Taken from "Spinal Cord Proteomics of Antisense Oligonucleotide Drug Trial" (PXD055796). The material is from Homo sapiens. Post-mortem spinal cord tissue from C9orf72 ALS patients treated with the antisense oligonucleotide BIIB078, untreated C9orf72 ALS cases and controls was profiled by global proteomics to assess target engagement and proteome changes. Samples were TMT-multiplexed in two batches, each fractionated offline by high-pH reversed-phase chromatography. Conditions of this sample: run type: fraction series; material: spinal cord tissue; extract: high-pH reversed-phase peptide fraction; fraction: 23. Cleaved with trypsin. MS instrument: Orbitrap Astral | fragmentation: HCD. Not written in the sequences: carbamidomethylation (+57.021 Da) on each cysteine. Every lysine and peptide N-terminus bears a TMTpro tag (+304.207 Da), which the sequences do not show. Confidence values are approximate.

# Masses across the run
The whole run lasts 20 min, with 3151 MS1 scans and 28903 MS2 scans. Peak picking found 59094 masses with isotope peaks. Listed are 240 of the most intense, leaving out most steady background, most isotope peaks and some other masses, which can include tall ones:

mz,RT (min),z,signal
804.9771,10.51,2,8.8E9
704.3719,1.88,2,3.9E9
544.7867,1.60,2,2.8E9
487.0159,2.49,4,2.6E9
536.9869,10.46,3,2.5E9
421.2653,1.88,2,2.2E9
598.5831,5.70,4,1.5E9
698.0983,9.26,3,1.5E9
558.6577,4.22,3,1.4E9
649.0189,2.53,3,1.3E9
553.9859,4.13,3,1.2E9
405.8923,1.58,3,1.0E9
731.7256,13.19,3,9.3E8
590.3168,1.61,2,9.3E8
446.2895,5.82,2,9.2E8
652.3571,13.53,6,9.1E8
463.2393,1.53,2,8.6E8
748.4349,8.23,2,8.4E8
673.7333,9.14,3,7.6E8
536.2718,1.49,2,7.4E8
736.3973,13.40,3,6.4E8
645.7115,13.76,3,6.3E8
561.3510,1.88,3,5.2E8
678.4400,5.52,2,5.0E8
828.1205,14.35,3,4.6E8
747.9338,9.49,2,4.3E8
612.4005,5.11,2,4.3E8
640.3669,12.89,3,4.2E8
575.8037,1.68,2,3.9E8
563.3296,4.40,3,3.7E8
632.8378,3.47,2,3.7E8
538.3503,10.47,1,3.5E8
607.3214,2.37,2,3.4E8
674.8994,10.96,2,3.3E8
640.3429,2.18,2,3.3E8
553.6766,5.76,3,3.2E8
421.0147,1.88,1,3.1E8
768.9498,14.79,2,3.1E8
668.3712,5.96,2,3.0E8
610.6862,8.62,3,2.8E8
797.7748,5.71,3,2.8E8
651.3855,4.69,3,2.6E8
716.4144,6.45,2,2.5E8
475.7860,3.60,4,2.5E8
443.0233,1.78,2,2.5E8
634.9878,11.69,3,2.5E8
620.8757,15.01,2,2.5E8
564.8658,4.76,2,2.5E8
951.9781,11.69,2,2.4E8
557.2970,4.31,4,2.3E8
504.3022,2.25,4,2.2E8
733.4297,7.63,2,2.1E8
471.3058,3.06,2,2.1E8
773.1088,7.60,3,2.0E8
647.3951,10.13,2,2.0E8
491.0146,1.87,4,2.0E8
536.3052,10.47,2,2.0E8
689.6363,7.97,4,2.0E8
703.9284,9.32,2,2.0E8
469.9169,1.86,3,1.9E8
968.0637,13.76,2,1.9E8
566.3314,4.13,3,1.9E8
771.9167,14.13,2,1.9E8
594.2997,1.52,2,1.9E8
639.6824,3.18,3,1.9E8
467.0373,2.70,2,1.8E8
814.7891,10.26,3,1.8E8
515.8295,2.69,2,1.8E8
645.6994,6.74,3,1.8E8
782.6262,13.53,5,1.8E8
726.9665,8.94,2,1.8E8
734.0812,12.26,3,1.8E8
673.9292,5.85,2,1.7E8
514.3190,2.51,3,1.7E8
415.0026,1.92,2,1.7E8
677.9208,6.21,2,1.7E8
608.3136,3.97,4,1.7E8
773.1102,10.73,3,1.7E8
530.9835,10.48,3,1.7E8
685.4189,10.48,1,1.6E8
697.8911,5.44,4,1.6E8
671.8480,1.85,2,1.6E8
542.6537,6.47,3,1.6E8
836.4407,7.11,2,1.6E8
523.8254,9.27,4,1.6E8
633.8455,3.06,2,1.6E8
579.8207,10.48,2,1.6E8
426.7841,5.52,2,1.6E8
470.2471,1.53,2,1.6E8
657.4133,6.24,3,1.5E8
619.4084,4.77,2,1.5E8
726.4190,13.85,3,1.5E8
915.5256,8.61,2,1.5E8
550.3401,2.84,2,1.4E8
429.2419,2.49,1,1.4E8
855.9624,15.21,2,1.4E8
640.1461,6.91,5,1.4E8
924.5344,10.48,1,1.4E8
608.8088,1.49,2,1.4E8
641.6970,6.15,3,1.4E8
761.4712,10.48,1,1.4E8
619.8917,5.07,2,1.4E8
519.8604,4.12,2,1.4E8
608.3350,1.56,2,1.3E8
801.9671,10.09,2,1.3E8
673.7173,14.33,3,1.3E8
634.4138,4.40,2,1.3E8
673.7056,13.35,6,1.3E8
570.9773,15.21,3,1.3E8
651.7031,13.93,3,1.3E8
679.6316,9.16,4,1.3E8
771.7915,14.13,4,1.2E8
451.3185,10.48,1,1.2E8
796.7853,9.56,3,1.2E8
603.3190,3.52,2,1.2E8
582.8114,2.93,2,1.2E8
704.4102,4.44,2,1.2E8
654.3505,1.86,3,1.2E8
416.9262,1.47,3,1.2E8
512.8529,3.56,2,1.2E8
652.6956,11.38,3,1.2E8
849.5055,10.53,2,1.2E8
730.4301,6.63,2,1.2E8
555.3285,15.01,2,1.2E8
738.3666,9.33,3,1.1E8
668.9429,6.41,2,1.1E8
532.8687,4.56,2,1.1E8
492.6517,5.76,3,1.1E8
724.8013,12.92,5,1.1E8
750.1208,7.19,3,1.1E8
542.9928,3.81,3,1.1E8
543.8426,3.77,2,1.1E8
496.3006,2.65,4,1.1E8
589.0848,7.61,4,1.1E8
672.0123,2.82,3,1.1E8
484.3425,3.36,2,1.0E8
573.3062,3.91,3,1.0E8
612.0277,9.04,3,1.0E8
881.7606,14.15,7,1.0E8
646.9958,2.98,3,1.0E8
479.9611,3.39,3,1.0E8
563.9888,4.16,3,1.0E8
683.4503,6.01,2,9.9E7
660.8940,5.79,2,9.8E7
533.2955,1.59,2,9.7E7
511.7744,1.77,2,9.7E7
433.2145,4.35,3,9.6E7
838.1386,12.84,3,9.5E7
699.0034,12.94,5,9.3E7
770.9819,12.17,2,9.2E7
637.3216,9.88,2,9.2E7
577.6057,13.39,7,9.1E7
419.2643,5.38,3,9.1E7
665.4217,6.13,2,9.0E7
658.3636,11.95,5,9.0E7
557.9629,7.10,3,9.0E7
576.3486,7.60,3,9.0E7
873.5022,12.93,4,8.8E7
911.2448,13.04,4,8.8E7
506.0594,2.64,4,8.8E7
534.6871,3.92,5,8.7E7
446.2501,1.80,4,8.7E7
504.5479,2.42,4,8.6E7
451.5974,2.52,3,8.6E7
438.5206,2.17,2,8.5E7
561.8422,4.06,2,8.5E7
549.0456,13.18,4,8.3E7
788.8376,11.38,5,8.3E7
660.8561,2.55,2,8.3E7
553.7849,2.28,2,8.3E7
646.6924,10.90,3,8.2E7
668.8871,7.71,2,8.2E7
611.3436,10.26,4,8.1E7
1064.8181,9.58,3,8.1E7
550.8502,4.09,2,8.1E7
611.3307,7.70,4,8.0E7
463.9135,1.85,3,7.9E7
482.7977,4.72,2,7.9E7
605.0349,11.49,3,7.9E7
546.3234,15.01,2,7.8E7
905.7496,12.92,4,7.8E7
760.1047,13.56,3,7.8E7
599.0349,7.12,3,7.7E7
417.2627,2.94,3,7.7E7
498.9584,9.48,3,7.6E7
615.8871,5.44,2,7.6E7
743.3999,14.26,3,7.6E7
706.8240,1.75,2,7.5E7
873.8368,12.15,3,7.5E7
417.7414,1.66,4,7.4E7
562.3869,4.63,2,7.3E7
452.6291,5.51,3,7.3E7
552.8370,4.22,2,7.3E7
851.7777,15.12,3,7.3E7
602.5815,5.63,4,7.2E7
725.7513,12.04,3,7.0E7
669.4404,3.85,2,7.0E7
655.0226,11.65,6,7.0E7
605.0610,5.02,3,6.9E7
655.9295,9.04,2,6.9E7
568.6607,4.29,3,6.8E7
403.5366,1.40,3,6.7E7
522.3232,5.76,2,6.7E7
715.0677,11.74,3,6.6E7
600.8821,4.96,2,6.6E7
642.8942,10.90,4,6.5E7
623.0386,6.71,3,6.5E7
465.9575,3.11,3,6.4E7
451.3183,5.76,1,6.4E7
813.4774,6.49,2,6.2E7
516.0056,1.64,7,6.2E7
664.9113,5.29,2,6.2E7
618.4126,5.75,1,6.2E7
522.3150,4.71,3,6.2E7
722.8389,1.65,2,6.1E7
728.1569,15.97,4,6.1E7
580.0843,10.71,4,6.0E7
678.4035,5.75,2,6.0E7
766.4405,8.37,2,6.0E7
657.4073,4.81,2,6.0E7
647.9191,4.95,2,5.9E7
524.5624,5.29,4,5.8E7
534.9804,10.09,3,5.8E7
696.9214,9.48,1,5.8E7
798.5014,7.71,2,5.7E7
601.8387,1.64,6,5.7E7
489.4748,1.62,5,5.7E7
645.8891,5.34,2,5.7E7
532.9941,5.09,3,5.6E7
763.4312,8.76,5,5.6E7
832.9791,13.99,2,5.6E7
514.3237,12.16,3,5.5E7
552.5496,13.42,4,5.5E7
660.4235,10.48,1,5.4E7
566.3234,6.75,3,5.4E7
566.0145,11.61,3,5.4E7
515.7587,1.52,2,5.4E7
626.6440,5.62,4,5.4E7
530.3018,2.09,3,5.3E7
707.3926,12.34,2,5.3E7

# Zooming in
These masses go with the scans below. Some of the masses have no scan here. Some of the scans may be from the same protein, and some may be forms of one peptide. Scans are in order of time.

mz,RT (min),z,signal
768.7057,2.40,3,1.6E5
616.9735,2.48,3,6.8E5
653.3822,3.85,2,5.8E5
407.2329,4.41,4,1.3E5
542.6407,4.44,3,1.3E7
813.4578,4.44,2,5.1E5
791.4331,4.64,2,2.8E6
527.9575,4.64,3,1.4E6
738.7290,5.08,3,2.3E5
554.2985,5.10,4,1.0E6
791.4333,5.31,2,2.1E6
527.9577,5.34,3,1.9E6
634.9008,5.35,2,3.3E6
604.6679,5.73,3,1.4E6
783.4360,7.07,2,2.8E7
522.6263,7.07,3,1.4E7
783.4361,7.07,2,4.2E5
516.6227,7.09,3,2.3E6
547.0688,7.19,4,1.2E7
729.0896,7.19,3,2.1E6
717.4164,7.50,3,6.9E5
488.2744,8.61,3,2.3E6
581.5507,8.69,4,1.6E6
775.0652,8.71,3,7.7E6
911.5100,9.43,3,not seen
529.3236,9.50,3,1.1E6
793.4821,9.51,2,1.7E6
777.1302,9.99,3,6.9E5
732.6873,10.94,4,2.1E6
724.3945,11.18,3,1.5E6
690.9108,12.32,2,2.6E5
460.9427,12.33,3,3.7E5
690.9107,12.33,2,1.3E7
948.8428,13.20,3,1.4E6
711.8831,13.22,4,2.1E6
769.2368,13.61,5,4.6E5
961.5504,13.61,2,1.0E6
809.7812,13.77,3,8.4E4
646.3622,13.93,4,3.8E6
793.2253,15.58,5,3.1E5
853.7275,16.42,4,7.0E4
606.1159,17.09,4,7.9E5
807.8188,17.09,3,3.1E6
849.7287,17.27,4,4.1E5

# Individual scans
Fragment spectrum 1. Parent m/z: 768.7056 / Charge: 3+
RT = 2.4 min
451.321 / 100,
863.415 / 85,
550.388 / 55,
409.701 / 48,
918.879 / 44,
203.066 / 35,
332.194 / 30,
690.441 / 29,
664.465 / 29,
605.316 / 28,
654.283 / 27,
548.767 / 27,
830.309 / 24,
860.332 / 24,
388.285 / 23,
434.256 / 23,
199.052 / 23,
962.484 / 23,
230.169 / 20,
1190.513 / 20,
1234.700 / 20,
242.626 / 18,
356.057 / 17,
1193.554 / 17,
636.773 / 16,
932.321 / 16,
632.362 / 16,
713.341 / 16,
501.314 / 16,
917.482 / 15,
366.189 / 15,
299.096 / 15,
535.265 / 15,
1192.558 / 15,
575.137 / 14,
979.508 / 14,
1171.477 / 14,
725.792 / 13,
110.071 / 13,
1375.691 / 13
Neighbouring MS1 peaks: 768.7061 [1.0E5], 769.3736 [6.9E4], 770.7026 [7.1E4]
Possible peptides:
  AGGDSGNVDDDCERVK with an M+2 precursor, probability 0.55
  AGGDSGN[Deamidated]VDDDCERVK with an M+1 precursor, probability 0.05
  another sequence or form, probability 0.40
Either deamidation, or the instrument picked a heavier isotope.
Fragments explained for the leading candidate:
- 451.321: y1
- 550.388: y2
- 605.316: b4
- 863.415: b7
- 962.484: b8
- 1192.558: b10
- 1193.554: b10 isotope

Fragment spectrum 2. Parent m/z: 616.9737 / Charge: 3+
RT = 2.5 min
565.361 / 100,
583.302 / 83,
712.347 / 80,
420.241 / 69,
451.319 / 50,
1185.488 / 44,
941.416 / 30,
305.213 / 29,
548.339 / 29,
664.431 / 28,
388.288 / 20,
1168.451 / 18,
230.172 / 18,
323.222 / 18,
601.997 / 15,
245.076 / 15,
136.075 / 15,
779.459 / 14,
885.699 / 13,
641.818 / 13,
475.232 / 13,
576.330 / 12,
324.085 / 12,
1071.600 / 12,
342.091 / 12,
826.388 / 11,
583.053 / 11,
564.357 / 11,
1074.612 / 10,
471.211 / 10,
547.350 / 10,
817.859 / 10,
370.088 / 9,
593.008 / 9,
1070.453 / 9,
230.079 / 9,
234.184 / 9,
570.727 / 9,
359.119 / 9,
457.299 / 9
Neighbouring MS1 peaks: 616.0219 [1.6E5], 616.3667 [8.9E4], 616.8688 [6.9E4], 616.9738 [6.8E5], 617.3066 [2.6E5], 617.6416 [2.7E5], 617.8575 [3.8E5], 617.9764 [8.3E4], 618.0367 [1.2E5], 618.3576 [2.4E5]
Possible peptides:
  DYENDEDVNK, probability 0.99
Peaks accounted for:
- 136.075: immonium Y
- 230.079: int(ND)
- 245.076: int(DE)
- 305.213: cleaved tag
- 359.119: int(END)
- 420.241: b1
- 451.319: y1
- 547.350: y2-H2O
- 548.339: y2-NH3
- 565.361: y2
- 583.302: b2
- 664.431: y3
- 712.347: b3
- 779.459: y4
- 826.388: b4
- 941.416: b5
- 1070.453: b6
- 1168.451: b7-NH3
- 1185.488: b7

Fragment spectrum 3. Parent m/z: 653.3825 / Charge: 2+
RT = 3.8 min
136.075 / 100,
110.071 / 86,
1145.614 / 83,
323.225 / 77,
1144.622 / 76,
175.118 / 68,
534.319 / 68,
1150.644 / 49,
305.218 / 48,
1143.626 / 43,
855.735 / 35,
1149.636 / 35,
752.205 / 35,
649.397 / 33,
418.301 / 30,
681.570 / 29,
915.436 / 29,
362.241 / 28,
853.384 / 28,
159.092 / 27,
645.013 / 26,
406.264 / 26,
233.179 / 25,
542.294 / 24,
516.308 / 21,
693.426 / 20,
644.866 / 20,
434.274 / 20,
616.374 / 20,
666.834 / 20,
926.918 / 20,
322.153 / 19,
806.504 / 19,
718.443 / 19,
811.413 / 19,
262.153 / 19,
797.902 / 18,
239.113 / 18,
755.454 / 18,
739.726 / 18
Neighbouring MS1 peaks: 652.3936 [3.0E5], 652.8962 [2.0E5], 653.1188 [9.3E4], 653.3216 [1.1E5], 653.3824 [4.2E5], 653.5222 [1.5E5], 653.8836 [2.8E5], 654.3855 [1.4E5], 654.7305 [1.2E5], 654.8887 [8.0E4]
Possible peptides:
  IFQIHTSR, probability 0.95
Peaks accounted for:
- 110.071: immonium H
- 175.118: y1
- 262.153: y2
- 305.218: cleaved tag
- 418.301: b1
- 644.866: precursor-NH3 2+
- 693.426: b3
- 806.504: b4

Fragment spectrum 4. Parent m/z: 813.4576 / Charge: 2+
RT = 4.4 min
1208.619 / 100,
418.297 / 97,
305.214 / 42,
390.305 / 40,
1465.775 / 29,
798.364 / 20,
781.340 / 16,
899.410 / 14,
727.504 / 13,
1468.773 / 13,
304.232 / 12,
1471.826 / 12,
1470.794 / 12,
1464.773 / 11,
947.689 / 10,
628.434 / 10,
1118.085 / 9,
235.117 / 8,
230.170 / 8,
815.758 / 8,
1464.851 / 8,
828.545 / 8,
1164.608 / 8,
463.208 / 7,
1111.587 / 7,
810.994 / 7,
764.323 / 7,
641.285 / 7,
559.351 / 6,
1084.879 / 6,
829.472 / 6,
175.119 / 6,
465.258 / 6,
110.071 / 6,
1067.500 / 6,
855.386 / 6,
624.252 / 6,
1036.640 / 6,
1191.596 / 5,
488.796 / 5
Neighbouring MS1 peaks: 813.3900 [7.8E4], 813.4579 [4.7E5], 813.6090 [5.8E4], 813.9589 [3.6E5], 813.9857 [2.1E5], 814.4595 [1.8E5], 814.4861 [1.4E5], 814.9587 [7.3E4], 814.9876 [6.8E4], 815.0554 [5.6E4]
Possible peptides:
  LPLVTPHTQCR, probability 0.99
Peaks accounted for:
- 110.071: immonium H
- 175.119: y1
- 235.117: int(PH)
- 305.214: cleaved tag
- 390.305: a1
- 418.297: b1
- 463.208: y3
- 624.252: int(PHTQC)
- 628.434: b3
- 727.504: b4
- 781.340: y6-NH3
- 798.364: y6
- 828.545: b5
- 899.410: y7
- 1191.596: y10-NH3
- 1208.619: y10

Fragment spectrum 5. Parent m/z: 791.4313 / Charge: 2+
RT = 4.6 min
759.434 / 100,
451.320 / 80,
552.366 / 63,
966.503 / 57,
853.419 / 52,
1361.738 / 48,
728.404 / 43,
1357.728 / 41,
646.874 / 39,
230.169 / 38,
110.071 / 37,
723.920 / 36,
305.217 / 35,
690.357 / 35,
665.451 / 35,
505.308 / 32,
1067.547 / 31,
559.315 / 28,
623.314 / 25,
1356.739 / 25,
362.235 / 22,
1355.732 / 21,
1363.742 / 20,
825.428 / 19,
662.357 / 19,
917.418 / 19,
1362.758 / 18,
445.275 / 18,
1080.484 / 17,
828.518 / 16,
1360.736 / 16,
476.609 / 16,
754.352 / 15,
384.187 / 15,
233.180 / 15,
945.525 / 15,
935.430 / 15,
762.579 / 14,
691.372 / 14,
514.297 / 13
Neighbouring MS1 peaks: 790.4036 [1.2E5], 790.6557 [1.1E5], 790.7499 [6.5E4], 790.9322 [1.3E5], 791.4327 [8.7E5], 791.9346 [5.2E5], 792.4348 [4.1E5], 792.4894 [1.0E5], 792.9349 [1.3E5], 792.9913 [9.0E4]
Possible peptides:
  GM[Oxidation]NMYLTK, probability 0.98
Peaks accounted for:
- 362.235: b1
- 445.275: b2-CH4SO
- 451.320: y1
- 552.366: y2
- 559.315: b3-CH4SO
- 623.314: b3
- 665.451: y3
- 690.357: b4-CH4SO
- 754.352: b4
- 759.434: precursor-CH4SO 2+
- 828.518: y4
- 853.419: b5-CH4SO
- 917.418: b5
- 966.503: b6-CH4SO
- 1067.547: b7-CH4SO

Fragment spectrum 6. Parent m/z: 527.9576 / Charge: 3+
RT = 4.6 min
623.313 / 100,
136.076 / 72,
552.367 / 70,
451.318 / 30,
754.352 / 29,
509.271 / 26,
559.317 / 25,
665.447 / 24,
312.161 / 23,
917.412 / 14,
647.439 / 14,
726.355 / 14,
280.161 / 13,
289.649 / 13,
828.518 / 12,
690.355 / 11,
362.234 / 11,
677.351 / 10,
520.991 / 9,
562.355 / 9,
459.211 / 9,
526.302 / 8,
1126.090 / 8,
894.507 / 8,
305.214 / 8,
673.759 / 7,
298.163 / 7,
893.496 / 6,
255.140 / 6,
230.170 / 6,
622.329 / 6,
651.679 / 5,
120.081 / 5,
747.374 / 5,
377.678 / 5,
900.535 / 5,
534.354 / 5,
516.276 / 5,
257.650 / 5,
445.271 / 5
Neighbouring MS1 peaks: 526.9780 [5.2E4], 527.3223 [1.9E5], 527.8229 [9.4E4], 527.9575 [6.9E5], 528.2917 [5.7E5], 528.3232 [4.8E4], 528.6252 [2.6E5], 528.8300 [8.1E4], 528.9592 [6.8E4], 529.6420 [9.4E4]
The same neutral mass as scan 5, at another charge and at about the same time. Recurring here: that scan's b1, b3, b4, b5, y1, y2, y3 and y4.
Possible peptides:
  GM[Oxidation]NMYLTK, probability 0.99
Peaks accounted for:
- 136.076: immonium Y
- 305.214: cleaved tag
- 362.234: b1
- 445.271: b2-CH4SO
- 451.318: y1
- 509.271: b2
- 534.354: y2-H2O
- 552.367: y2
- 559.317: b3-CH4SO
- 623.313: b3
- 647.439: y3-H2O
- 665.447: y3
- 690.355: b4-CH4SO
- 726.355: a4
- 754.352: b4
- 828.518: y4
- 917.412: b5

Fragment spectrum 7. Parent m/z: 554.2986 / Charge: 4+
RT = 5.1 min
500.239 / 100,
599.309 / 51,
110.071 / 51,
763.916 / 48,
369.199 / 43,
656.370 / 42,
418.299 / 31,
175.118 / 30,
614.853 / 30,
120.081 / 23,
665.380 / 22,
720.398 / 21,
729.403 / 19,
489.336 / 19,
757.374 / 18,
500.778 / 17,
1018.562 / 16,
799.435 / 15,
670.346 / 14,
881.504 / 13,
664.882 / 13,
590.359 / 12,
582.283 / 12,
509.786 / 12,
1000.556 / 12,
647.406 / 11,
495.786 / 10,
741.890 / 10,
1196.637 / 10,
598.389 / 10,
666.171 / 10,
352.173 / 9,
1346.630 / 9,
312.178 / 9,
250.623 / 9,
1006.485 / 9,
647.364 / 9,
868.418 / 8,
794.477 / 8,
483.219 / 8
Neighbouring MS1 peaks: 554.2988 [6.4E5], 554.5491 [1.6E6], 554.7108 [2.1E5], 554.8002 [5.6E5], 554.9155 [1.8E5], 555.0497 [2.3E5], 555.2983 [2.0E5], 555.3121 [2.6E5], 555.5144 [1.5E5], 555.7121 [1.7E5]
Possible peptides:
  LATGFSHPLTQSAVMGHR, probability 0.99
Peaks accounted for:
- 110.071: immonium H
- 120.081: immonium F
- 175.118: y1
- 250.623: y4 2+
- 312.178: y2
- 352.173: y3-NH3
- 369.199: y3
- 418.299: b1
- 489.336: b2
- 500.239: y4
- 500.778: b7-H2O 2+
- 509.786: b7 2+
- 582.283: y5-NH3
- 599.309: y5
- 614.853: b9 2+
- 647.406: b4
- 656.370: b10-H2O 2+
- 665.380: b10 2+
- 670.346: y6
- 720.398: b11-H2O 2+
- 729.403: b11 2+
- 757.374: y7
- 763.916: b12-H2O 2+
- 794.477: b5
- 799.435: b13-H2O 2+
- 881.504: b6
- 1000.556: b7-H2O
- 1018.562: b7

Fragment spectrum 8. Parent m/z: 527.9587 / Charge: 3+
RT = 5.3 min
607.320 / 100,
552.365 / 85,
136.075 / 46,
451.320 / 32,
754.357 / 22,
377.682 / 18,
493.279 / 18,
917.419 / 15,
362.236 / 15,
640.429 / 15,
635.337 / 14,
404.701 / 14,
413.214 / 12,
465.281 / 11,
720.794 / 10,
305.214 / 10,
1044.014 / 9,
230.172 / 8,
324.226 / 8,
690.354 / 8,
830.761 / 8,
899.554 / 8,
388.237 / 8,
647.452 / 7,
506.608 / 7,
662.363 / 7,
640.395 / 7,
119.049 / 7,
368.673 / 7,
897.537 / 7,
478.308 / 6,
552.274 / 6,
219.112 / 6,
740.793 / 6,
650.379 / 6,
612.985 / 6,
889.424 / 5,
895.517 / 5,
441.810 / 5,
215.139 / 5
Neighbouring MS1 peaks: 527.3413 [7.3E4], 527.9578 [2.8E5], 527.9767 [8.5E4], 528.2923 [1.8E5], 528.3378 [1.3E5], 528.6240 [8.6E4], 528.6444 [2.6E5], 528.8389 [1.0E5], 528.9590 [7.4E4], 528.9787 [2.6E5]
Same precursor as scan 6. A modification may sit on another residue here, which would move the fragments between the two sites. Recurring here: that scan's b1, b4, b5, y1 and y2.
Possible peptides:
  GMNM[Oxidation]YLTK, probability 0.99
Peaks accounted for:
- 136.075: immonium Y
- 215.139: int(LT)
- 305.214: cleaved tag
- 324.226: y3-H2O 2+
- 362.236: b1
- 451.320: y1
- 465.281: a2
- 493.279: b2
- 552.365: y2
- 607.320: b3
- 690.354: b4-CH4SO
- 754.357: b4
- 889.424: a5
- 917.419: b5

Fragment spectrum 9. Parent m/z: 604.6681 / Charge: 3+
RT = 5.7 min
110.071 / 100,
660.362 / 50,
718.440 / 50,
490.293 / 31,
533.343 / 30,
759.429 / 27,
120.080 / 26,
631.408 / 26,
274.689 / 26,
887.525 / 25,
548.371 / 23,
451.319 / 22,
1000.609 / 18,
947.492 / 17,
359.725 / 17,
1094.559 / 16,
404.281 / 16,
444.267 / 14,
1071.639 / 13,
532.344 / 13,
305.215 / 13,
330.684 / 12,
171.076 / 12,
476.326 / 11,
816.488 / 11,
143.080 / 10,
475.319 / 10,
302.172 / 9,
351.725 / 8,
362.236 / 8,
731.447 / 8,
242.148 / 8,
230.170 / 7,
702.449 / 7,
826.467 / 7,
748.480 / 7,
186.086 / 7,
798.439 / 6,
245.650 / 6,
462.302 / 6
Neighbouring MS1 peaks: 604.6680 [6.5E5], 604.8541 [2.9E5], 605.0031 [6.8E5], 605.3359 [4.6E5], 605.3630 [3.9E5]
Possible peptides:
  GQP[Oxidation]GVMGFP[Oxidation]GPK, probability 0.75
  another sequence or form, probability 0.25
Peaks accounted for:
- 120.080: immonium F
- 143.080: int(P[Oxidation]G-CO)
- 171.076: int(P[Oxidation]G)
- 274.689: y2 2+
- 305.215: cleaved tag
- 359.725: y4 2+
- 362.236: b1
- 451.319: y1
- 462.302: a2
- 490.293: b2
- 548.371: y2
- 660.362: b4
- 718.440: y4
- 759.429: b5
- 947.492: b7
- 1094.559: b8

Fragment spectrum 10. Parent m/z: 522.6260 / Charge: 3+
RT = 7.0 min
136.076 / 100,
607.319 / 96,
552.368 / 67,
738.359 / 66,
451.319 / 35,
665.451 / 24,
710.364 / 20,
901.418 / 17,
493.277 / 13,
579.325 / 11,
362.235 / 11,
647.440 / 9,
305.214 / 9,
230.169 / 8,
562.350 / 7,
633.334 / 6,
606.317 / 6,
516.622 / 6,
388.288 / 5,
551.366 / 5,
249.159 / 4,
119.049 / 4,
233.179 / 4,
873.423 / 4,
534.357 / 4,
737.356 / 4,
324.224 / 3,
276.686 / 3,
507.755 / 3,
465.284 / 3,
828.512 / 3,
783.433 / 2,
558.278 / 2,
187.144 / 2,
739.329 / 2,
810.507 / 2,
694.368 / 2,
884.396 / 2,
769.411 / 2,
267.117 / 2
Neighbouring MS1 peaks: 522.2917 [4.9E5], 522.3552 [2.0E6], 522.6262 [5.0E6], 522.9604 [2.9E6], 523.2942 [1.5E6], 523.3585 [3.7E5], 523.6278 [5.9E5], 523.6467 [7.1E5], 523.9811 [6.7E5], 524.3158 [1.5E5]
Relative to scan 5, the neutral mass is about 15.99 Da lighter. Shared peaks include that scan's b1, y1, y2, y3 and y4. Shifted by that mass: scan 5's b3 to 607.319, b4 to 738.359, b5 to 901.418.
Possible peptides:
  GMNMYLTK, probability 0.99
Peaks accounted for:
- 136.076: immonium Y
- 276.686: y2 2+
- 305.214: cleaved tag
- 324.224: y3-H2O 2+
- 362.235: b1
- 451.319: y1
- 465.284: a2
- 493.277: b2
- 516.622: precursor-H2O 3+
- 534.357: y2-H2O
- 552.368: y2
- 579.325: a3
- 607.319: b3
- 647.440: y3-H2O
- 665.451: y3
- 710.364: a4
- 738.359: b4
- 783.433: precursor 2+
- 810.507: y4-H2O
- 828.512: y4
- 873.423: a5
- 884.396: b5-NH3
- 901.418: b5

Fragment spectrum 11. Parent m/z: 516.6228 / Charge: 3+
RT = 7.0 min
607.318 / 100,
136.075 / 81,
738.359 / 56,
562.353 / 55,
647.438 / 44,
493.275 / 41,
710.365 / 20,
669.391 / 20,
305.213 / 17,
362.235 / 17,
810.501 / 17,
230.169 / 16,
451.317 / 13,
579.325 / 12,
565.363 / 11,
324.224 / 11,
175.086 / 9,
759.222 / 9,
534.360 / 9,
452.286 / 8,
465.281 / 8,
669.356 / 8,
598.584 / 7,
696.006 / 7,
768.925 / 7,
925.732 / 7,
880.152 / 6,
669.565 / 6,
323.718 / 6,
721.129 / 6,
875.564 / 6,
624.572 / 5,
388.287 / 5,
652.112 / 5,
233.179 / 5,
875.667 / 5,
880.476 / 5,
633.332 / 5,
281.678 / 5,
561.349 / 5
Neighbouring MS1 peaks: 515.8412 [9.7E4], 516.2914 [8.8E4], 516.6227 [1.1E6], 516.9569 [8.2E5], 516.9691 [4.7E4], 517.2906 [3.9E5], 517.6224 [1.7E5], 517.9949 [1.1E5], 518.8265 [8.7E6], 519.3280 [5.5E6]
Relative to scan 10, this peptide measures about 18.01 Da lighter. Shared peaks include scan 10's b1, b2, b3, b4 and y1. Moved by the same mass: scan 10's y2 to 534.360, y3 to 647.438, y4 to 810.501.
Possible peptides:
  GMNMYLT[Dehydrated]K, probability 0.90
Peaks accounted for:
- 136.075: immonium Y
- 305.213: cleaved tag
- 324.224: y3 2+
- 362.235: b1
- 451.317: y1
- 465.281: a2
- 493.275: b2
- 534.360: y2
- 579.325: a3
- 607.318: b3
- 647.438: y3
- 710.365: a4
- 738.359: b4
- 810.501: y4

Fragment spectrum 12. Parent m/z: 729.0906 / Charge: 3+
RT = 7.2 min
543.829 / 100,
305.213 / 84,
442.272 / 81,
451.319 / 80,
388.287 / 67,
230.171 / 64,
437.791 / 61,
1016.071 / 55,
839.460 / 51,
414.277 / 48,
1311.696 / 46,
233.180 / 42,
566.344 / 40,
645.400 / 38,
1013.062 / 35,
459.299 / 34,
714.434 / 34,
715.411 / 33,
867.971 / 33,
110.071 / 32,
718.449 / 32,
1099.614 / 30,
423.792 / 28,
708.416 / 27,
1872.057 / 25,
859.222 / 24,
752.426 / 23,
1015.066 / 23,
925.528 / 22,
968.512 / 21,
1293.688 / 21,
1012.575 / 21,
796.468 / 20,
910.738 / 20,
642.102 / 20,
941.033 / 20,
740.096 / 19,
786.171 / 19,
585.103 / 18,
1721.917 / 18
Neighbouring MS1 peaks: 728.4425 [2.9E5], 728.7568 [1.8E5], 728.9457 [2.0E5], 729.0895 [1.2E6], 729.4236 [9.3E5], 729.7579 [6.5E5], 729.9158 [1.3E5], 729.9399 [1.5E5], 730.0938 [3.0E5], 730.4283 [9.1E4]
Possible peptides:
  HKPDLFSWDK, probability 0.99
Peaks accounted for:
- 110.071: immonium H
- 305.213: cleaved tag
- 414.277: a1
- 437.791: b2 2+
- 442.272: b1
- 451.319: y1
- 543.829: b4 2+
- 566.344: y2
- 708.416: b7-H2O 2+
- 752.426: y3
- 839.460: y4
- 867.971: b9 2+
- 968.512: y5-H2O
- 1099.614: y6
- 1293.688: y8-H2O
- 1311.696: y8

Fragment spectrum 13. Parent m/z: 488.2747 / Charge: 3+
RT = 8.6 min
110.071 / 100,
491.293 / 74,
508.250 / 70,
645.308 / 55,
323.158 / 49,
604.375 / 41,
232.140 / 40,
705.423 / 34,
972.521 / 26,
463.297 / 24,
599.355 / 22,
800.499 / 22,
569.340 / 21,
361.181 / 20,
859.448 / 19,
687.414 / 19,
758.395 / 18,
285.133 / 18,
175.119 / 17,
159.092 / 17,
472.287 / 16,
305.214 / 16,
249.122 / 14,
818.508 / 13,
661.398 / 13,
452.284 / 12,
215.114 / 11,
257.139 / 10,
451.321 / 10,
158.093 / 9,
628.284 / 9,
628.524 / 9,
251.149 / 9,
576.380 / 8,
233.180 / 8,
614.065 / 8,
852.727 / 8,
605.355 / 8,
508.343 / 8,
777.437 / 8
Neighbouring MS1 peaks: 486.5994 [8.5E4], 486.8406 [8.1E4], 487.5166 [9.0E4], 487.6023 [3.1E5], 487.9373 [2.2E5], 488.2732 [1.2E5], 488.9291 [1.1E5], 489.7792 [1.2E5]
Possible peptides:
  WLTLHFEGR, probability 0.99
Peaks accounted for:
- 110.071: immonium H
- 158.093: y1-NH3
- 159.092: immonium W
- 175.119: y1
- 215.114: y2-NH3
- 232.140: y2
- 251.149: int(LH)
- 257.139: int(HF-CO)
- 285.133: int(HF)
- 305.214: cleaved tag
- 323.158: y5 2+
- 361.181: y3
- 463.297: a1
- 491.293: b1
- 508.250: y4
- 576.380: a2
- 604.375: b2
- 628.284: y5-NH3
- 645.308: y5
- 687.414: b3-H2O
- 705.423: b3
- 758.395: y6
- 800.499: b4-H2O
- 818.508: b4
- 859.448: y7
- 972.521: y8

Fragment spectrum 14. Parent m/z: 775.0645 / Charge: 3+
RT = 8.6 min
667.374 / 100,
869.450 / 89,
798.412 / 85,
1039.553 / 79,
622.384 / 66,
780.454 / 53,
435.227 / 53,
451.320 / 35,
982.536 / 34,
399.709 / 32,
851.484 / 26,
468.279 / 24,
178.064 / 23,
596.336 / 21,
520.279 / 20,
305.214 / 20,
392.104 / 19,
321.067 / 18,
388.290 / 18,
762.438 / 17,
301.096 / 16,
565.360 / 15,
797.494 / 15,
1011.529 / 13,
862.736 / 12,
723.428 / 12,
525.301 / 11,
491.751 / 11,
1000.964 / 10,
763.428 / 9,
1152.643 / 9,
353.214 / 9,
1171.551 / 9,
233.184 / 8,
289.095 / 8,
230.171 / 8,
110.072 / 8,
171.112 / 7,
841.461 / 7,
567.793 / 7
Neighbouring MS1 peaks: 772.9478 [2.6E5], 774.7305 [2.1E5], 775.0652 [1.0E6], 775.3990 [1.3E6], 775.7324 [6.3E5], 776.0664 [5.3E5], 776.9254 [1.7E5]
Possible peptides:
  YGAAMALGICCAGTGNK, probability 0.99
Peaks accounted for:
- 171.112: int(LG)
- 289.095: int(CAG)
- 305.214: cleaved tag
- 321.067: int(CC)
- 353.214: y4-H2O 2+
- 392.104: int(CCA)
- 451.320: y1
- 468.279: b1
- 525.301: b2
- 565.360: y2
- 596.336: b3
- 622.384: y3
- 667.374: b4
- 723.428: y4
- 762.438: y5-H2O
- 763.428: y5-NH3
- 780.454: y5
- 798.412: b5
- 841.461: a6
- 851.484: y6
- 869.450: b6
- 982.536: b7
- 1011.529: y7
- 1039.553: b8
- 1152.643: b9
- 1171.551: y8

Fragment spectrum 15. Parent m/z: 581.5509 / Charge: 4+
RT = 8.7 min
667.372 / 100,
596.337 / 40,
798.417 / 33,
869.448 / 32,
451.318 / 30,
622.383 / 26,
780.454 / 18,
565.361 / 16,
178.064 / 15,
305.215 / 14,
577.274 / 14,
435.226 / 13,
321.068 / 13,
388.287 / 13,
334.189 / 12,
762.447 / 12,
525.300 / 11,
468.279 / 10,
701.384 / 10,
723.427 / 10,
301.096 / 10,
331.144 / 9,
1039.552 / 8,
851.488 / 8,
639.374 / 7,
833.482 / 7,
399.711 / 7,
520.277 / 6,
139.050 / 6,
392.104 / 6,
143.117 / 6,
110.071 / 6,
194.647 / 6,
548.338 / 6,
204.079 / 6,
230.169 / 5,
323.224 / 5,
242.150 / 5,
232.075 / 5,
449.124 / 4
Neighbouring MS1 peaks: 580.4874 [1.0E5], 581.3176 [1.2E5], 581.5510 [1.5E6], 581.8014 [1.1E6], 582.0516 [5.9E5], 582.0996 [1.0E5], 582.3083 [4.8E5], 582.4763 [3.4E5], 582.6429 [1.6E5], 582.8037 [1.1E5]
The same neutral mass as scan 14, in a different charge state and at about the same time. The peaks in common include that scan's b6, b8, y1, y2, y3, y4, y5 and y6.
Possible peptides:
  YGAAMALGICCAGTGNK, probability 0.99
Peaks accounted for:
- 204.079: int(CA-CO)
- 232.075: int(CA)
- 242.150: int(ALG)
- 305.215: cleaved tag
- 321.068: int(CC)
- 331.144: int(GIC)
- 392.104: int(CCA)
- 449.124: int(CCAG)
- 451.318: y1
- 468.279: b1
- 525.300: b2
- 548.338: y2-NH3
- 565.361: y2
- 577.274: y8-H2O 2+
- 596.337: b3
- 622.383: y3
- 639.374: a4
- 667.372: b4
- 723.427: y4
- 762.447: y5-H2O
- 780.454: y5
- 798.417: b5
- 833.482: y6-H2O
- 851.488: y6
- 869.448: b6
- 1039.552: b8

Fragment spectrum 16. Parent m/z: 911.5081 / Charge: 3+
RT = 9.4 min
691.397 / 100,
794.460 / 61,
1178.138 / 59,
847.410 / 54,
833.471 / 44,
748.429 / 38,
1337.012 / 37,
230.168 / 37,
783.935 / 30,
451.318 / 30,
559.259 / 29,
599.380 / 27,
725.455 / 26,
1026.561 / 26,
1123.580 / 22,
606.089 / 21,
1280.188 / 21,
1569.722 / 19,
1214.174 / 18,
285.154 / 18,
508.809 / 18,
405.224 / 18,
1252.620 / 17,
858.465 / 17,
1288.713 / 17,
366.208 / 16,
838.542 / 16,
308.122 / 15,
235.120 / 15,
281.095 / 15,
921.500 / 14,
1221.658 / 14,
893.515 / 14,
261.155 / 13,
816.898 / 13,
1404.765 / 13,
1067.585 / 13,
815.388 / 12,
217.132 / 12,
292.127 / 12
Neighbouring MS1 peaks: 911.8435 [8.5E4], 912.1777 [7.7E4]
Possible peptides:
  EKWESLNAVTSNWQK, probability 0.90
Peaks accounted for:
- 285.154: int(NAV)
- 451.318: y1
- 691.397: b6 2+
- 748.429: b7 2+
- 783.935: b8 2+
- 833.471: b9 2+
- 1067.585: y6

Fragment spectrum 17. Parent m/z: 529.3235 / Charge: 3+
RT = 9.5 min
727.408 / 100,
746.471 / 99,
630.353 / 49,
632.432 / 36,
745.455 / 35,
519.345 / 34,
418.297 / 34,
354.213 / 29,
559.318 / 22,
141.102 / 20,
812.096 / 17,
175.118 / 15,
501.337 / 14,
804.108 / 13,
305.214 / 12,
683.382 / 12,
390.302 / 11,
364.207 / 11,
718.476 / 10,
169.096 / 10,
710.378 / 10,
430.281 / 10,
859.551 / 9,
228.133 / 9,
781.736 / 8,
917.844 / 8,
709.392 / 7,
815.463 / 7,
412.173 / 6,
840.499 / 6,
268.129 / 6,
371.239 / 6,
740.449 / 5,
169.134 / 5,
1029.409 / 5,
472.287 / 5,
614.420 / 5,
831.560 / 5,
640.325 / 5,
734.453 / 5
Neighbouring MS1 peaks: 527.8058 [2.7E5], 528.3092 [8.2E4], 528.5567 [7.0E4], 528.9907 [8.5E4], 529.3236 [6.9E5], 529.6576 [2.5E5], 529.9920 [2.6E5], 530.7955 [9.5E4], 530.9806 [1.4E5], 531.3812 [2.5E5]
Possible peptides:
  ITLNLPASTPVR, probability 0.99
Peaks accounted for:
- 141.102: int(PA-CO)
- 169.096: int(PA)
- 175.118: y1
- 228.133: y4-NH3 2+
- 305.214: cleaved tag
- 354.213: y3-NH3
- 364.207: y7 2+
- 371.239: y3
- 390.302: a1
- 418.297: b1
- 472.287: y4
- 501.337: b2-H2O
- 519.345: b2
- 559.318: y5
- 614.420: b3-H2O
- 630.353: y6
- 632.432: b3
- 709.392: y7-H2O
- 710.378: y7-NH3
- 718.476: a4
- 727.408: y7
- 746.471: b4
- 831.560: a5
- 840.499: y8
- 859.551: b5

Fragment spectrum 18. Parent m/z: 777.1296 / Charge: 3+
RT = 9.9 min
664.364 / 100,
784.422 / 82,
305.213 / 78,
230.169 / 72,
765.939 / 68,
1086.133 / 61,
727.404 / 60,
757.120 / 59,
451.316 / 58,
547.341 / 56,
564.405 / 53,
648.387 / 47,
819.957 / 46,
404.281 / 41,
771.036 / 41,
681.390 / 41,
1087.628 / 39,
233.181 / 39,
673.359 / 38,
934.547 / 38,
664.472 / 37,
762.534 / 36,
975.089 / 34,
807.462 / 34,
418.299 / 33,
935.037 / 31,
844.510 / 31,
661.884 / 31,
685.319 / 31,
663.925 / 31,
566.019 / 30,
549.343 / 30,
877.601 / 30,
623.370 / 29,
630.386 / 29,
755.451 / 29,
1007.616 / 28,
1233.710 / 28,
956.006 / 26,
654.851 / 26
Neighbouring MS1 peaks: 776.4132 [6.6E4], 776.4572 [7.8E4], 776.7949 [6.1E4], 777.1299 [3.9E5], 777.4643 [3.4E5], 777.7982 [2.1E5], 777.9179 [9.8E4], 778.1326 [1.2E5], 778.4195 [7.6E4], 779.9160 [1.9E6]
Possible peptides:
  LMDKPEMNVVLK, probability 0.99
Peaks accounted for:
- 305.213: cleaved tag
- 418.299: b1
- 451.316: y1
- 549.343: b2
- 564.405: y2
- 661.884: b6 2+
- 664.364: b3
- 727.404: b7 2+
- 762.534: y4
- 784.422: b8 2+
- 1007.616: y6
- 1233.710: y8

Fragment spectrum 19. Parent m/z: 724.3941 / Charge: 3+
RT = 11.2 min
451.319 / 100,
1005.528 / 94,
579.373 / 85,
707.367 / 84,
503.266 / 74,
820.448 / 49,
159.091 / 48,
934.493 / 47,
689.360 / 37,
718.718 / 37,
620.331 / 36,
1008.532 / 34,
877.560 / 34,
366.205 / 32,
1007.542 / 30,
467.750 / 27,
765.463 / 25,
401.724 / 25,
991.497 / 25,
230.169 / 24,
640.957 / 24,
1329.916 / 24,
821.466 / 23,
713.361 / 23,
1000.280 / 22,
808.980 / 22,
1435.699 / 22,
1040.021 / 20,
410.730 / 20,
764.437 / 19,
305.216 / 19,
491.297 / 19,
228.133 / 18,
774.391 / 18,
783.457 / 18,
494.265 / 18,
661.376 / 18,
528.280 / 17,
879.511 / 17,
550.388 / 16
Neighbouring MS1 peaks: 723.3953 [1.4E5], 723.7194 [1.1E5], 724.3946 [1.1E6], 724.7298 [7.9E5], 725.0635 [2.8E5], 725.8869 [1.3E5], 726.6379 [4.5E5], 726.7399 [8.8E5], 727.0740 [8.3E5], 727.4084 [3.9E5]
Possible peptides:
  WESLNAVTSNWQK, probability 0.99
Peaks accounted for:
- 159.091: immonium W
- 228.133: int(LN)
- 305.216: cleaved tag
- 451.319: y1
- 491.297: b1
- 579.373: y2
- 620.331: b2
- 689.360: b3-H2O
- 707.367: b3
- 718.718: precursor-NH3 3+
- 765.463: y3
- 820.448: b4
- 879.511: y4
- 934.493: b5
- 1005.528: b6

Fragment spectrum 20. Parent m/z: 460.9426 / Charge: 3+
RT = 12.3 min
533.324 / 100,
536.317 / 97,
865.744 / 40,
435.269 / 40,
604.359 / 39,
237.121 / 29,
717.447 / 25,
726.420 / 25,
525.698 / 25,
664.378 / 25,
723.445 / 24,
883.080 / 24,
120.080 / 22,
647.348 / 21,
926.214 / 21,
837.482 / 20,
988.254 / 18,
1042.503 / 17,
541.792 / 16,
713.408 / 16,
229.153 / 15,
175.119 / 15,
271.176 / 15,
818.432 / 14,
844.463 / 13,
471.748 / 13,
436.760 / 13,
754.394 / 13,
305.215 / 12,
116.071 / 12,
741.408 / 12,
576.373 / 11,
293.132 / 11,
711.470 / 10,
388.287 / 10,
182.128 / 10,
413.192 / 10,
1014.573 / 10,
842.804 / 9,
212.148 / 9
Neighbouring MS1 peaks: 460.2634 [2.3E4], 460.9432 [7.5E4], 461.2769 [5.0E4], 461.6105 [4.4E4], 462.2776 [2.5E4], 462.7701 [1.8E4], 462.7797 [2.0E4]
Possible peptides:
  LDALQTFIR, probability 0.99
Peaks accounted for:
- 120.080: immonium F
- 175.119: y1
- 271.176: y2-NH3
- 305.215: cleaved tag
- 435.269: y3
- 533.324: b2
- 536.317: y4
- 576.373: a3
- 604.359: b3
- 647.348: y5-NH3
- 664.378: y5
- 717.447: b4

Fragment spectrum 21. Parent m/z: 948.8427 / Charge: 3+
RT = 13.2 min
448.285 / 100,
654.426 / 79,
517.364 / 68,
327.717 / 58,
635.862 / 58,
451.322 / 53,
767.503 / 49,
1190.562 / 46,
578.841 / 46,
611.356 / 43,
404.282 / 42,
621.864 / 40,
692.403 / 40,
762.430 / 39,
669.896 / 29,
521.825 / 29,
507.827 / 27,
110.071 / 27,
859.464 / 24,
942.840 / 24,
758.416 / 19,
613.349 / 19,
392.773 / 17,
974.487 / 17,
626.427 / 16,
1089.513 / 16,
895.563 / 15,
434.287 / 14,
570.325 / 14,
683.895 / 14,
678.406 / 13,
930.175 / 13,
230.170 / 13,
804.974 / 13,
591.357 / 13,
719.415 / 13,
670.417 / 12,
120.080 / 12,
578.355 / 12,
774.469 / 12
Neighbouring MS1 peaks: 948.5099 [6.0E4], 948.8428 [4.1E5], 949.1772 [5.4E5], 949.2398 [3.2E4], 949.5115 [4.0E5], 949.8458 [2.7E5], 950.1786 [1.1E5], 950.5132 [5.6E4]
Possible peptides:
  VIHLQFNNIASITDDTFCK, probability 0.99
Peaks accounted for:
- 110.071: immonium H
- 120.080: immonium F
- 327.717: b3 2+
- 404.282: b1
- 434.287: y1-NH3
- 448.285: b5 2+
- 451.322: y1
- 517.364: b2
- 521.825: b6 2+
- 570.325: b7-NH3 2+
- 578.841: b7 2+
- 611.356: y2
- 626.427: a3
- 635.862: b8 2+
- 654.426: b3
- 683.895: b9-NH3 2+
- 692.403: b9 2+
- 719.415: b10-NH3 2+
- 758.416: y3
- 762.430: b11-H2O 2+
- 767.503: b4
- 859.464: y4
- 895.563: b5
- 942.840: precursor-H2O 3+
- 974.487: y5
- 1089.513: y6
- 1190.562: y7

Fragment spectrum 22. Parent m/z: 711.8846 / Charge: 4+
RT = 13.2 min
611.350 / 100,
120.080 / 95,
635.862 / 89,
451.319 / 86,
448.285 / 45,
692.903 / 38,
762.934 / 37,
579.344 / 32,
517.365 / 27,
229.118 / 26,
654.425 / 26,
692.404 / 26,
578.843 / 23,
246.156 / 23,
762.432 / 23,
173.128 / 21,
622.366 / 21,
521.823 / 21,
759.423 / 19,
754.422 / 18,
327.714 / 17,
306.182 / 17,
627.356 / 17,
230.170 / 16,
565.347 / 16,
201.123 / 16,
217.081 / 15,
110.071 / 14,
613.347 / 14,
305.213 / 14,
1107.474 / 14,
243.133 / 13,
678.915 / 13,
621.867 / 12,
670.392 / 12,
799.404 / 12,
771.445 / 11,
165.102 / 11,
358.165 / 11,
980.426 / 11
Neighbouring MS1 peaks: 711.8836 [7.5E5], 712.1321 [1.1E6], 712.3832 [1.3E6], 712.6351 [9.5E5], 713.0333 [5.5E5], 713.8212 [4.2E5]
Same neutral mass as scan 21, at another charge and at about the same time. Recurring here: that scan's b3 2+, b5 2+, b6 2+, b7 2+, b8 2+, b9 2+, y1 and y2.
Possible peptides:
  VIHLQFNNIASITDDTFCK, probability 0.99
Peaks accounted for:
- 110.071: immonium H
- 120.080: immonium F
- 173.128: int(SI-CO)
- 201.123: int(SI)
- 217.081: int(TD)
- 305.213: cleaved tag
- 306.182: y2 2+
- 327.714: b3 2+
- 448.285: b5 2+
- 451.319: y1
- 517.365: b2
- 521.823: b6 2+
- 578.843: b7 2+
- 579.344: b7 2+ isotope
- 611.350: y2
- 627.356: b8-NH3 2+
- 635.862: b8 2+
- 654.425: b3
- 692.404: b9 2+
- 692.903: b9 2+ isotope
- 762.432: b11-H2O 2+
- 762.934: b11-NH3 2+
- 771.445: b11 2+

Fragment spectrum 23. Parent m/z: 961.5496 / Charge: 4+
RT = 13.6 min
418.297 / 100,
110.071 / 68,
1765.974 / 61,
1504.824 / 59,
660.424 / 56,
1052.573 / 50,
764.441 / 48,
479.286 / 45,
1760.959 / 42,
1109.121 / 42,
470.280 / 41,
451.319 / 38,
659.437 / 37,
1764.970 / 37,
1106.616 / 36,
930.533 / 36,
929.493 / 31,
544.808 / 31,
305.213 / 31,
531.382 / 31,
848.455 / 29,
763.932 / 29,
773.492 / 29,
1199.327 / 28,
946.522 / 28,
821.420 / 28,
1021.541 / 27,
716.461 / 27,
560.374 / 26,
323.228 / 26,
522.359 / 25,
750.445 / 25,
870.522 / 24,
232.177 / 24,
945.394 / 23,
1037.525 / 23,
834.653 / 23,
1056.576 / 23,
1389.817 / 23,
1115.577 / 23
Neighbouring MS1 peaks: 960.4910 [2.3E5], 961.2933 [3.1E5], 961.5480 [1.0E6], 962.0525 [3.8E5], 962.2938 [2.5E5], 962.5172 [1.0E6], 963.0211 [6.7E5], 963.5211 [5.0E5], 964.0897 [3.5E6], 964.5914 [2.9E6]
Possible peptides:
  AALVGGTTMIIGHVLPDKETSLVDAYEK with an M+2 precursor, probability 0.90
Peaks accounted for:
- 110.071: immonium H
- 305.213: cleaved tag
- 451.319: y1
- 560.374: b3
- 659.437: b4
- 716.461: b5
- 763.932: b13 2+
- 773.492: b6
- 929.493: y5
- 1106.616: b9
- 1389.817: b12

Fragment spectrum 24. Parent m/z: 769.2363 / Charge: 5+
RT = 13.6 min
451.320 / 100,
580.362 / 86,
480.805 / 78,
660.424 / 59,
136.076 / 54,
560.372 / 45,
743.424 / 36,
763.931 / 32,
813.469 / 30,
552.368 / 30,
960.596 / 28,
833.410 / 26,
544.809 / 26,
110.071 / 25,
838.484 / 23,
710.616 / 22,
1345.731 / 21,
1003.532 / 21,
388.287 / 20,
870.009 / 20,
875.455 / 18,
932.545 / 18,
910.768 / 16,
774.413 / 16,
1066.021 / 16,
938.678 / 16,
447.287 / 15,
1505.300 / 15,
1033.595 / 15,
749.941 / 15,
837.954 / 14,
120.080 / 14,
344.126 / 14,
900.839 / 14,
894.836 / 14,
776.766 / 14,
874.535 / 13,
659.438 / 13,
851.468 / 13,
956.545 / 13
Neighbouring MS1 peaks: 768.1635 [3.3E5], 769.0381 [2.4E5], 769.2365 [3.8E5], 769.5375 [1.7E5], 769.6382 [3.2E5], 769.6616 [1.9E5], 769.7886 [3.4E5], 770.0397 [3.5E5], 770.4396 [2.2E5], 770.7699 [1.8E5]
Possible peptides:
  AALVGGTTMIIGHVLPDKETSLVDAYEK with an M+1 precursor, probability 0.90
Peaks accounted for:
- 110.071: immonium H
- 136.076: immonium Y
- 447.287: b2
- 451.320: y1
- 560.372: b3
- 580.362: y2
- 659.438: b4
- 743.424: y3
- 763.931: b13 2+
- 813.469: b14 2+
- 870.009: b15 2+
- 874.535: b7
- 900.839: b21 3+
- 1003.532: y12 2+
- 1033.595: b25 3+

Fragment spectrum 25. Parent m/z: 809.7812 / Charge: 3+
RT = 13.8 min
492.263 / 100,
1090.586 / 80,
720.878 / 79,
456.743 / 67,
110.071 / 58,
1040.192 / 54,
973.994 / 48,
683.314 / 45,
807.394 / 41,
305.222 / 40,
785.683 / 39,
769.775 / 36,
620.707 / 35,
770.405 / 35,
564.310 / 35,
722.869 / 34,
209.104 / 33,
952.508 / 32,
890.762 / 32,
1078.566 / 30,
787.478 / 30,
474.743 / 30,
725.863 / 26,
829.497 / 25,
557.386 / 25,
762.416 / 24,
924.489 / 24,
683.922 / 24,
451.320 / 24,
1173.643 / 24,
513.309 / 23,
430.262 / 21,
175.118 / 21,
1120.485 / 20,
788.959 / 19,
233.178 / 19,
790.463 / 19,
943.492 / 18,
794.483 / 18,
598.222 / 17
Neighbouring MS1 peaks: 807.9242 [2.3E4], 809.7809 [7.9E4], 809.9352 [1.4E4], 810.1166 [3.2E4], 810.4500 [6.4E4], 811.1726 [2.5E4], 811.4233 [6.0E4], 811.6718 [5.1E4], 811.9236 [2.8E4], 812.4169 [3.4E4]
Possible peptides:
  VQHQDALQISDVVMASLLR, probability 0.90
Peaks accounted for:
- 110.071: immonium H
- 175.118: y1
- 456.743: b5 2+
- 492.263: b6 2+
- 770.405: b11 2+
- 1090.586: y10

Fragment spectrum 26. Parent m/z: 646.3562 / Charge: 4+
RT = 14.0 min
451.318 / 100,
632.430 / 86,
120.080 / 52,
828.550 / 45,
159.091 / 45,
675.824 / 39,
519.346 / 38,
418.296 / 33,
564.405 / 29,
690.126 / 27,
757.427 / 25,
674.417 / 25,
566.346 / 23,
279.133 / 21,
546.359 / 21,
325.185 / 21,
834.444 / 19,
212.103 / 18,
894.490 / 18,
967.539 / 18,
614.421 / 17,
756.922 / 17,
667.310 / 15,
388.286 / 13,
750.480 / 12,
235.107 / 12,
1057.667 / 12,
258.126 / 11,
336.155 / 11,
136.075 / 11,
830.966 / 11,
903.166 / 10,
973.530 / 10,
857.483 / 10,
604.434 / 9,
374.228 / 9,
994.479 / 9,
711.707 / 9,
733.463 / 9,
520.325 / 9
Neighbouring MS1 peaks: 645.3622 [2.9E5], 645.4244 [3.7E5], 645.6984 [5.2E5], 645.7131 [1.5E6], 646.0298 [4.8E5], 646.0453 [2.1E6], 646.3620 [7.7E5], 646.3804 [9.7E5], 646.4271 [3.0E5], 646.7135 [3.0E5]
Possible peptides:
  IQQCCENILLNAAWLK, probability 0.99
Peaks accounted for:
- 159.091: immonium W
- 418.296: b1
- 451.318: y1
- 546.359: b2
- 564.405: y2
- 674.417: b3
- 733.463: y3-NH3
- 750.480: y3
- 834.444: b4
- 994.479: b5

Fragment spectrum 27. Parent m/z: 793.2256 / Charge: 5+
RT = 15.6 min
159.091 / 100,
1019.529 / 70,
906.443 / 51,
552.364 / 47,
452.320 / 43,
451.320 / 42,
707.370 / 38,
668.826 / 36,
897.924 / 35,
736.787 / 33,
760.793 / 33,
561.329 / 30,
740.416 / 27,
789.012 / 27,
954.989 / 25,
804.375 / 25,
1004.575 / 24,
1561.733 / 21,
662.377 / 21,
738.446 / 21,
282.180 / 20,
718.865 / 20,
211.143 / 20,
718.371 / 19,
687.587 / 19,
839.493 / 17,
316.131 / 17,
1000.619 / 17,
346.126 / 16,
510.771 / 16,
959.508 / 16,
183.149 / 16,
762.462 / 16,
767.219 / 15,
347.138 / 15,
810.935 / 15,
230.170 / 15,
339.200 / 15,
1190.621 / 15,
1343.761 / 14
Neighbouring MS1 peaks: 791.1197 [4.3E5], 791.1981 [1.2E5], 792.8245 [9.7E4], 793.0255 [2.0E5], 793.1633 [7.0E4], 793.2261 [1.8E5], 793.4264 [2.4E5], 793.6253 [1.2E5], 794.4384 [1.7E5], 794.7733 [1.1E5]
Possible peptides:
  NAATEDLWESLENASGKPIAAVMNTWTK with an M+2 precursor, probability 0.90
Peaks accounted for:
- 159.091: immonium W
- 282.180: int(PIA)
- 346.126: int(TED)
- 347.138: int(MNT)
- 451.320: y1
- 552.364: y2
- 561.329: b3
- 662.377: b4
- 738.446: y3
- 839.493: y4
- 906.443: b6
- 1004.575: y13-NH3 2+
- 1019.529: b7

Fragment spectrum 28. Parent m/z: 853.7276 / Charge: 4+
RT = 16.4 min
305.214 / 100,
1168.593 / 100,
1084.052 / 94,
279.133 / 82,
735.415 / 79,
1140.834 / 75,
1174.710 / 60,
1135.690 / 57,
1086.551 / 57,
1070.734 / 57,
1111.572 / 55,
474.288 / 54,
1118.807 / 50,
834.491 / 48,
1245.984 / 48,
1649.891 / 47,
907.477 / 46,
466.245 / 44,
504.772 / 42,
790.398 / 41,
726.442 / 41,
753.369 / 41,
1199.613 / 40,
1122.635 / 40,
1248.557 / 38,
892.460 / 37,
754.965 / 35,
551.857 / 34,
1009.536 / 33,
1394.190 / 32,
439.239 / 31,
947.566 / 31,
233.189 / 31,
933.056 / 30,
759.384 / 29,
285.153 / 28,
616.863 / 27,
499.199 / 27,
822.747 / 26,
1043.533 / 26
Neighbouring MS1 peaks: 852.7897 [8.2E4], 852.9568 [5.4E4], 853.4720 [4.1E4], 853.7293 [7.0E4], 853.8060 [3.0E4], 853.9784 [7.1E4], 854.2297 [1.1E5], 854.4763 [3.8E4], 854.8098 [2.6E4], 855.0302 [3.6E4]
Possible peptides:
  TITDVINIGIGGSDLGPLM[Oxidation]VTEALKPY, probability 0.55
  another sequence or form, probability 0.45
Peaks accounted for:
- 279.133: y2
- 305.214: cleaved tag
- 735.415: b4
- 834.491: b5
- 947.566: b6
- 1174.710: b8

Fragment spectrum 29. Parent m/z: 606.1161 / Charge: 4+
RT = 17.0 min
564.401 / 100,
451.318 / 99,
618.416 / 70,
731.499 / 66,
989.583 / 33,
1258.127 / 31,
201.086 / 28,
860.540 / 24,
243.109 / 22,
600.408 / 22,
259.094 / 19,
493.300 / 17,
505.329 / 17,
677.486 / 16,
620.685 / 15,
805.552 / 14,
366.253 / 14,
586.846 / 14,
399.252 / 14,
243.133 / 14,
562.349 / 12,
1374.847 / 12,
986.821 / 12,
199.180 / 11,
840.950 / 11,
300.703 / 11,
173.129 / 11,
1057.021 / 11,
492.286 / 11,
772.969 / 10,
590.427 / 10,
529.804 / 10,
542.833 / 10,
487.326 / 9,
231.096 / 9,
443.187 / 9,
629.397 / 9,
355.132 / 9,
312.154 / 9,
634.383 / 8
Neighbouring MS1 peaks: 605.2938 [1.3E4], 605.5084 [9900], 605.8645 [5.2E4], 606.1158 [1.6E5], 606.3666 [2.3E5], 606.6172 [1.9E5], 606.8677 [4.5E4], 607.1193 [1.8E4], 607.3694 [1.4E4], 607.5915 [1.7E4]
Possible peptides:
  LSLLEELSLAENQLLK, probability 0.99
Peaks accounted for:
- 201.086: int(AE)
- 231.096: int(EE-CO)
- 243.109: int(NQ)
- 243.133: int(LE)
- 259.094: int(EE)
- 443.187: int(AENQ)
- 451.318: y1
- 487.326: b2-H2O
- 505.329: b2
- 564.401: y2
- 590.427: a3
- 600.408: b3-H2O
- 618.416: b3
- 677.486: y3
- 731.499: b4
- 805.552: y4
- 860.540: b5
- 989.583: b6

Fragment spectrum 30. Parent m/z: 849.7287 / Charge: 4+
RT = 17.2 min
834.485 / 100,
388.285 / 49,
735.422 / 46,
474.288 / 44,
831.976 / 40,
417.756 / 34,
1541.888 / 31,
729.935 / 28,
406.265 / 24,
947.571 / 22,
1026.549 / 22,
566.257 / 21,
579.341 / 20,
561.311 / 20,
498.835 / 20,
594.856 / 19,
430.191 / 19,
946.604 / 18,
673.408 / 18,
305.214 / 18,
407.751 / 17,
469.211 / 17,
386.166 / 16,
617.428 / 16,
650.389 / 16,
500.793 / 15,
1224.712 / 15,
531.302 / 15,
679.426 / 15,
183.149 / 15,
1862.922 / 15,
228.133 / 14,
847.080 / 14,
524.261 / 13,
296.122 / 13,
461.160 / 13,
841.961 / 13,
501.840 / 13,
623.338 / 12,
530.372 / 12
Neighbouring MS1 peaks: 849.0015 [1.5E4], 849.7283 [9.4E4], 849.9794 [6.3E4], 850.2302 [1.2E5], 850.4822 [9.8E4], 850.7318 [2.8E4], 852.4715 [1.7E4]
Possible peptides:
  TITDVINIGIGGSDLGPLMVTEALKPY, probability 0.60
  another sequence or form, probability 0.40
Peaks accounted for:
- 228.133: int(GIG)
- 305.214: cleaved tag
- 406.265: b1
- 617.428: int(ALK)
- 735.422: b4
- 834.485: b5
- 947.571: b6
- 1026.549: y17 2+
- 1224.712: y8

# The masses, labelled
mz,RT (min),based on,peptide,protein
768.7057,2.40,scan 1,AGGDSGNVDDDCERVK with an M+2 precursor (uncertain),"USP47, if the peptide is right"
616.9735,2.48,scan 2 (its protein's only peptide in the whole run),DYENDEDVNK,TRAPPC3 (rests on one peptide)
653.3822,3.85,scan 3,IFQIHTSR,PSMC1
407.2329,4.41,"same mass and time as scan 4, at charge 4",LPLVTPHTQCR,PSMC1
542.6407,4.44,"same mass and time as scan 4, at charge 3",LPLVTPHTQCR,PSMC1
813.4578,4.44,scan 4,LPLVTPHTQCR,PSMC1
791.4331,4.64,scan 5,GM[Oxidation]NMYLTK,NPEPPS (or a close relative)
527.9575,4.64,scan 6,GM[Oxidation]NMYLTK,NPEPPS (or a close relative)
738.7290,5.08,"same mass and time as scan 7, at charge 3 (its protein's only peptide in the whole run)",LATGFSHPLTQSAVMGHR,CYBC1 (rests on one peptide)
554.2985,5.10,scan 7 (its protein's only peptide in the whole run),LATGFSHPLTQSAVMGHR,CYBC1 (rests on one peptide)
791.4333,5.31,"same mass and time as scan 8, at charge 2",GMNM[Oxidation]YLTK,NPEPPS (or a close relative)
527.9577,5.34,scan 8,GMNM[Oxidation]YLTK,NPEPPS (or a close relative)
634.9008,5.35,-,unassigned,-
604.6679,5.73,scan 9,GQP[Oxidation]GVMGFP[Oxidation]GPK (uncertain),"COL3A1 (or a close relative), if the peptide is right"
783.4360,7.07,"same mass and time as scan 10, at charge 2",GMNMYLTK,NPEPPS (or a close relative)
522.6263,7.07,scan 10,GMNMYLTK,NPEPPS (or a close relative)
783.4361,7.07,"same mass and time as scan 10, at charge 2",GMNMYLTK,NPEPPS (or a close relative)
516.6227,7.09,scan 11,GMNMYLT[Dehydrated]K,NPEPPS (or a close relative)
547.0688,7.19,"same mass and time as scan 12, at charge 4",HKPDLFSWDK,UTRN
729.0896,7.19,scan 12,HKPDLFSWDK,UTRN
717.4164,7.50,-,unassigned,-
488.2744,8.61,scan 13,WLTLHFEGR,TGM2
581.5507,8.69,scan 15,YGAAMALGICCAGTGNK,PSMD1
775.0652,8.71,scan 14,YGAAMALGICCAGTGNK,PSMD1
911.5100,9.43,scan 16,EKWESLNAVTSNWQK,UTRN
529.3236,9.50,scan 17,ITLNLPASTPVR,USP47
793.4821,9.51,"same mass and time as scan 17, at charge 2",ITLNLPASTPVR,USP47
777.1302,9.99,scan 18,LMDKPEMNVVLK,NPEPPS
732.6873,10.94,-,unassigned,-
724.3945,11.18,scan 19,WESLNAVTSNWQK,UTRN
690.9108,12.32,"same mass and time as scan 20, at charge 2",LDALQTFIR,CADPS
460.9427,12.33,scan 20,LDALQTFIR,CADPS
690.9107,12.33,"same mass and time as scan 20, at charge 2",LDALQTFIR,CADPS
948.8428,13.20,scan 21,VIHLQFNNIASITDDTFCK,OGN
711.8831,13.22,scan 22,VIHLQFNNIASITDDTFCK,OGN
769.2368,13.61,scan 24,AALVGGTTMIIGHVLPDKETSLVDAYEK with an M+1 precursor,DPYSL5
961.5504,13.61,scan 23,AALVGGTTMIIGHVLPDKETSLVDAYEK with an M+2 precursor,DPYSL5
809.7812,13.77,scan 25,VQHQDALQISDVVMASLLR,KPNB1
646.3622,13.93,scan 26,IQQCCENILLNAAWLK,NPEPPS
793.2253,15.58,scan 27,NAATEDLWESLENASGKPIAAVMNTWTK with an M+2 precursor,NPEPPS
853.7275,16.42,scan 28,TITDVINIGIGGSDLGPLM[Oxidation]VTEALKPY (uncertain),"GPI, if the peptide is right"
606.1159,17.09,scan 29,LSLLEELSLAENQLLK,OGN
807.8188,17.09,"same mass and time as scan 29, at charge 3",LSLLEELSLAENQLLK,OGN
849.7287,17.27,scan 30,TITDVINIGIGGSDLGPLMVTEALKPY (uncertain),"GPI, if the peptide is right"

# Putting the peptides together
- Scans 3 and 4: 2 peptides of 26S proteasome regulatory subunit 4 (PSMC1, P62191). These scans cover residues 49-59 and 364-371 of its 440 residues.
- Scans 5, 6, 8, 10, 11, 18, 26 and 27: 4 peptides of Puromycin-sensitive aminopeptidase (NPEPPS, P55786). These scans cover residues 460-467, 472-499, 560-571 and 884-899 of its 919 residues. 1 of the peptides could also come from a close relative.
- Scans 12, 16 and 19: 3 peptides of Utrophin (UTRN, P46939). These scans cover residues 192-201 and 2670-2684 of its 3433 residues.
- Scans 21, 22 and 29: 2 peptides of Mimecan (OGN, P20774). These scans cover residues 166-181 and 238-256 of its 298 residues.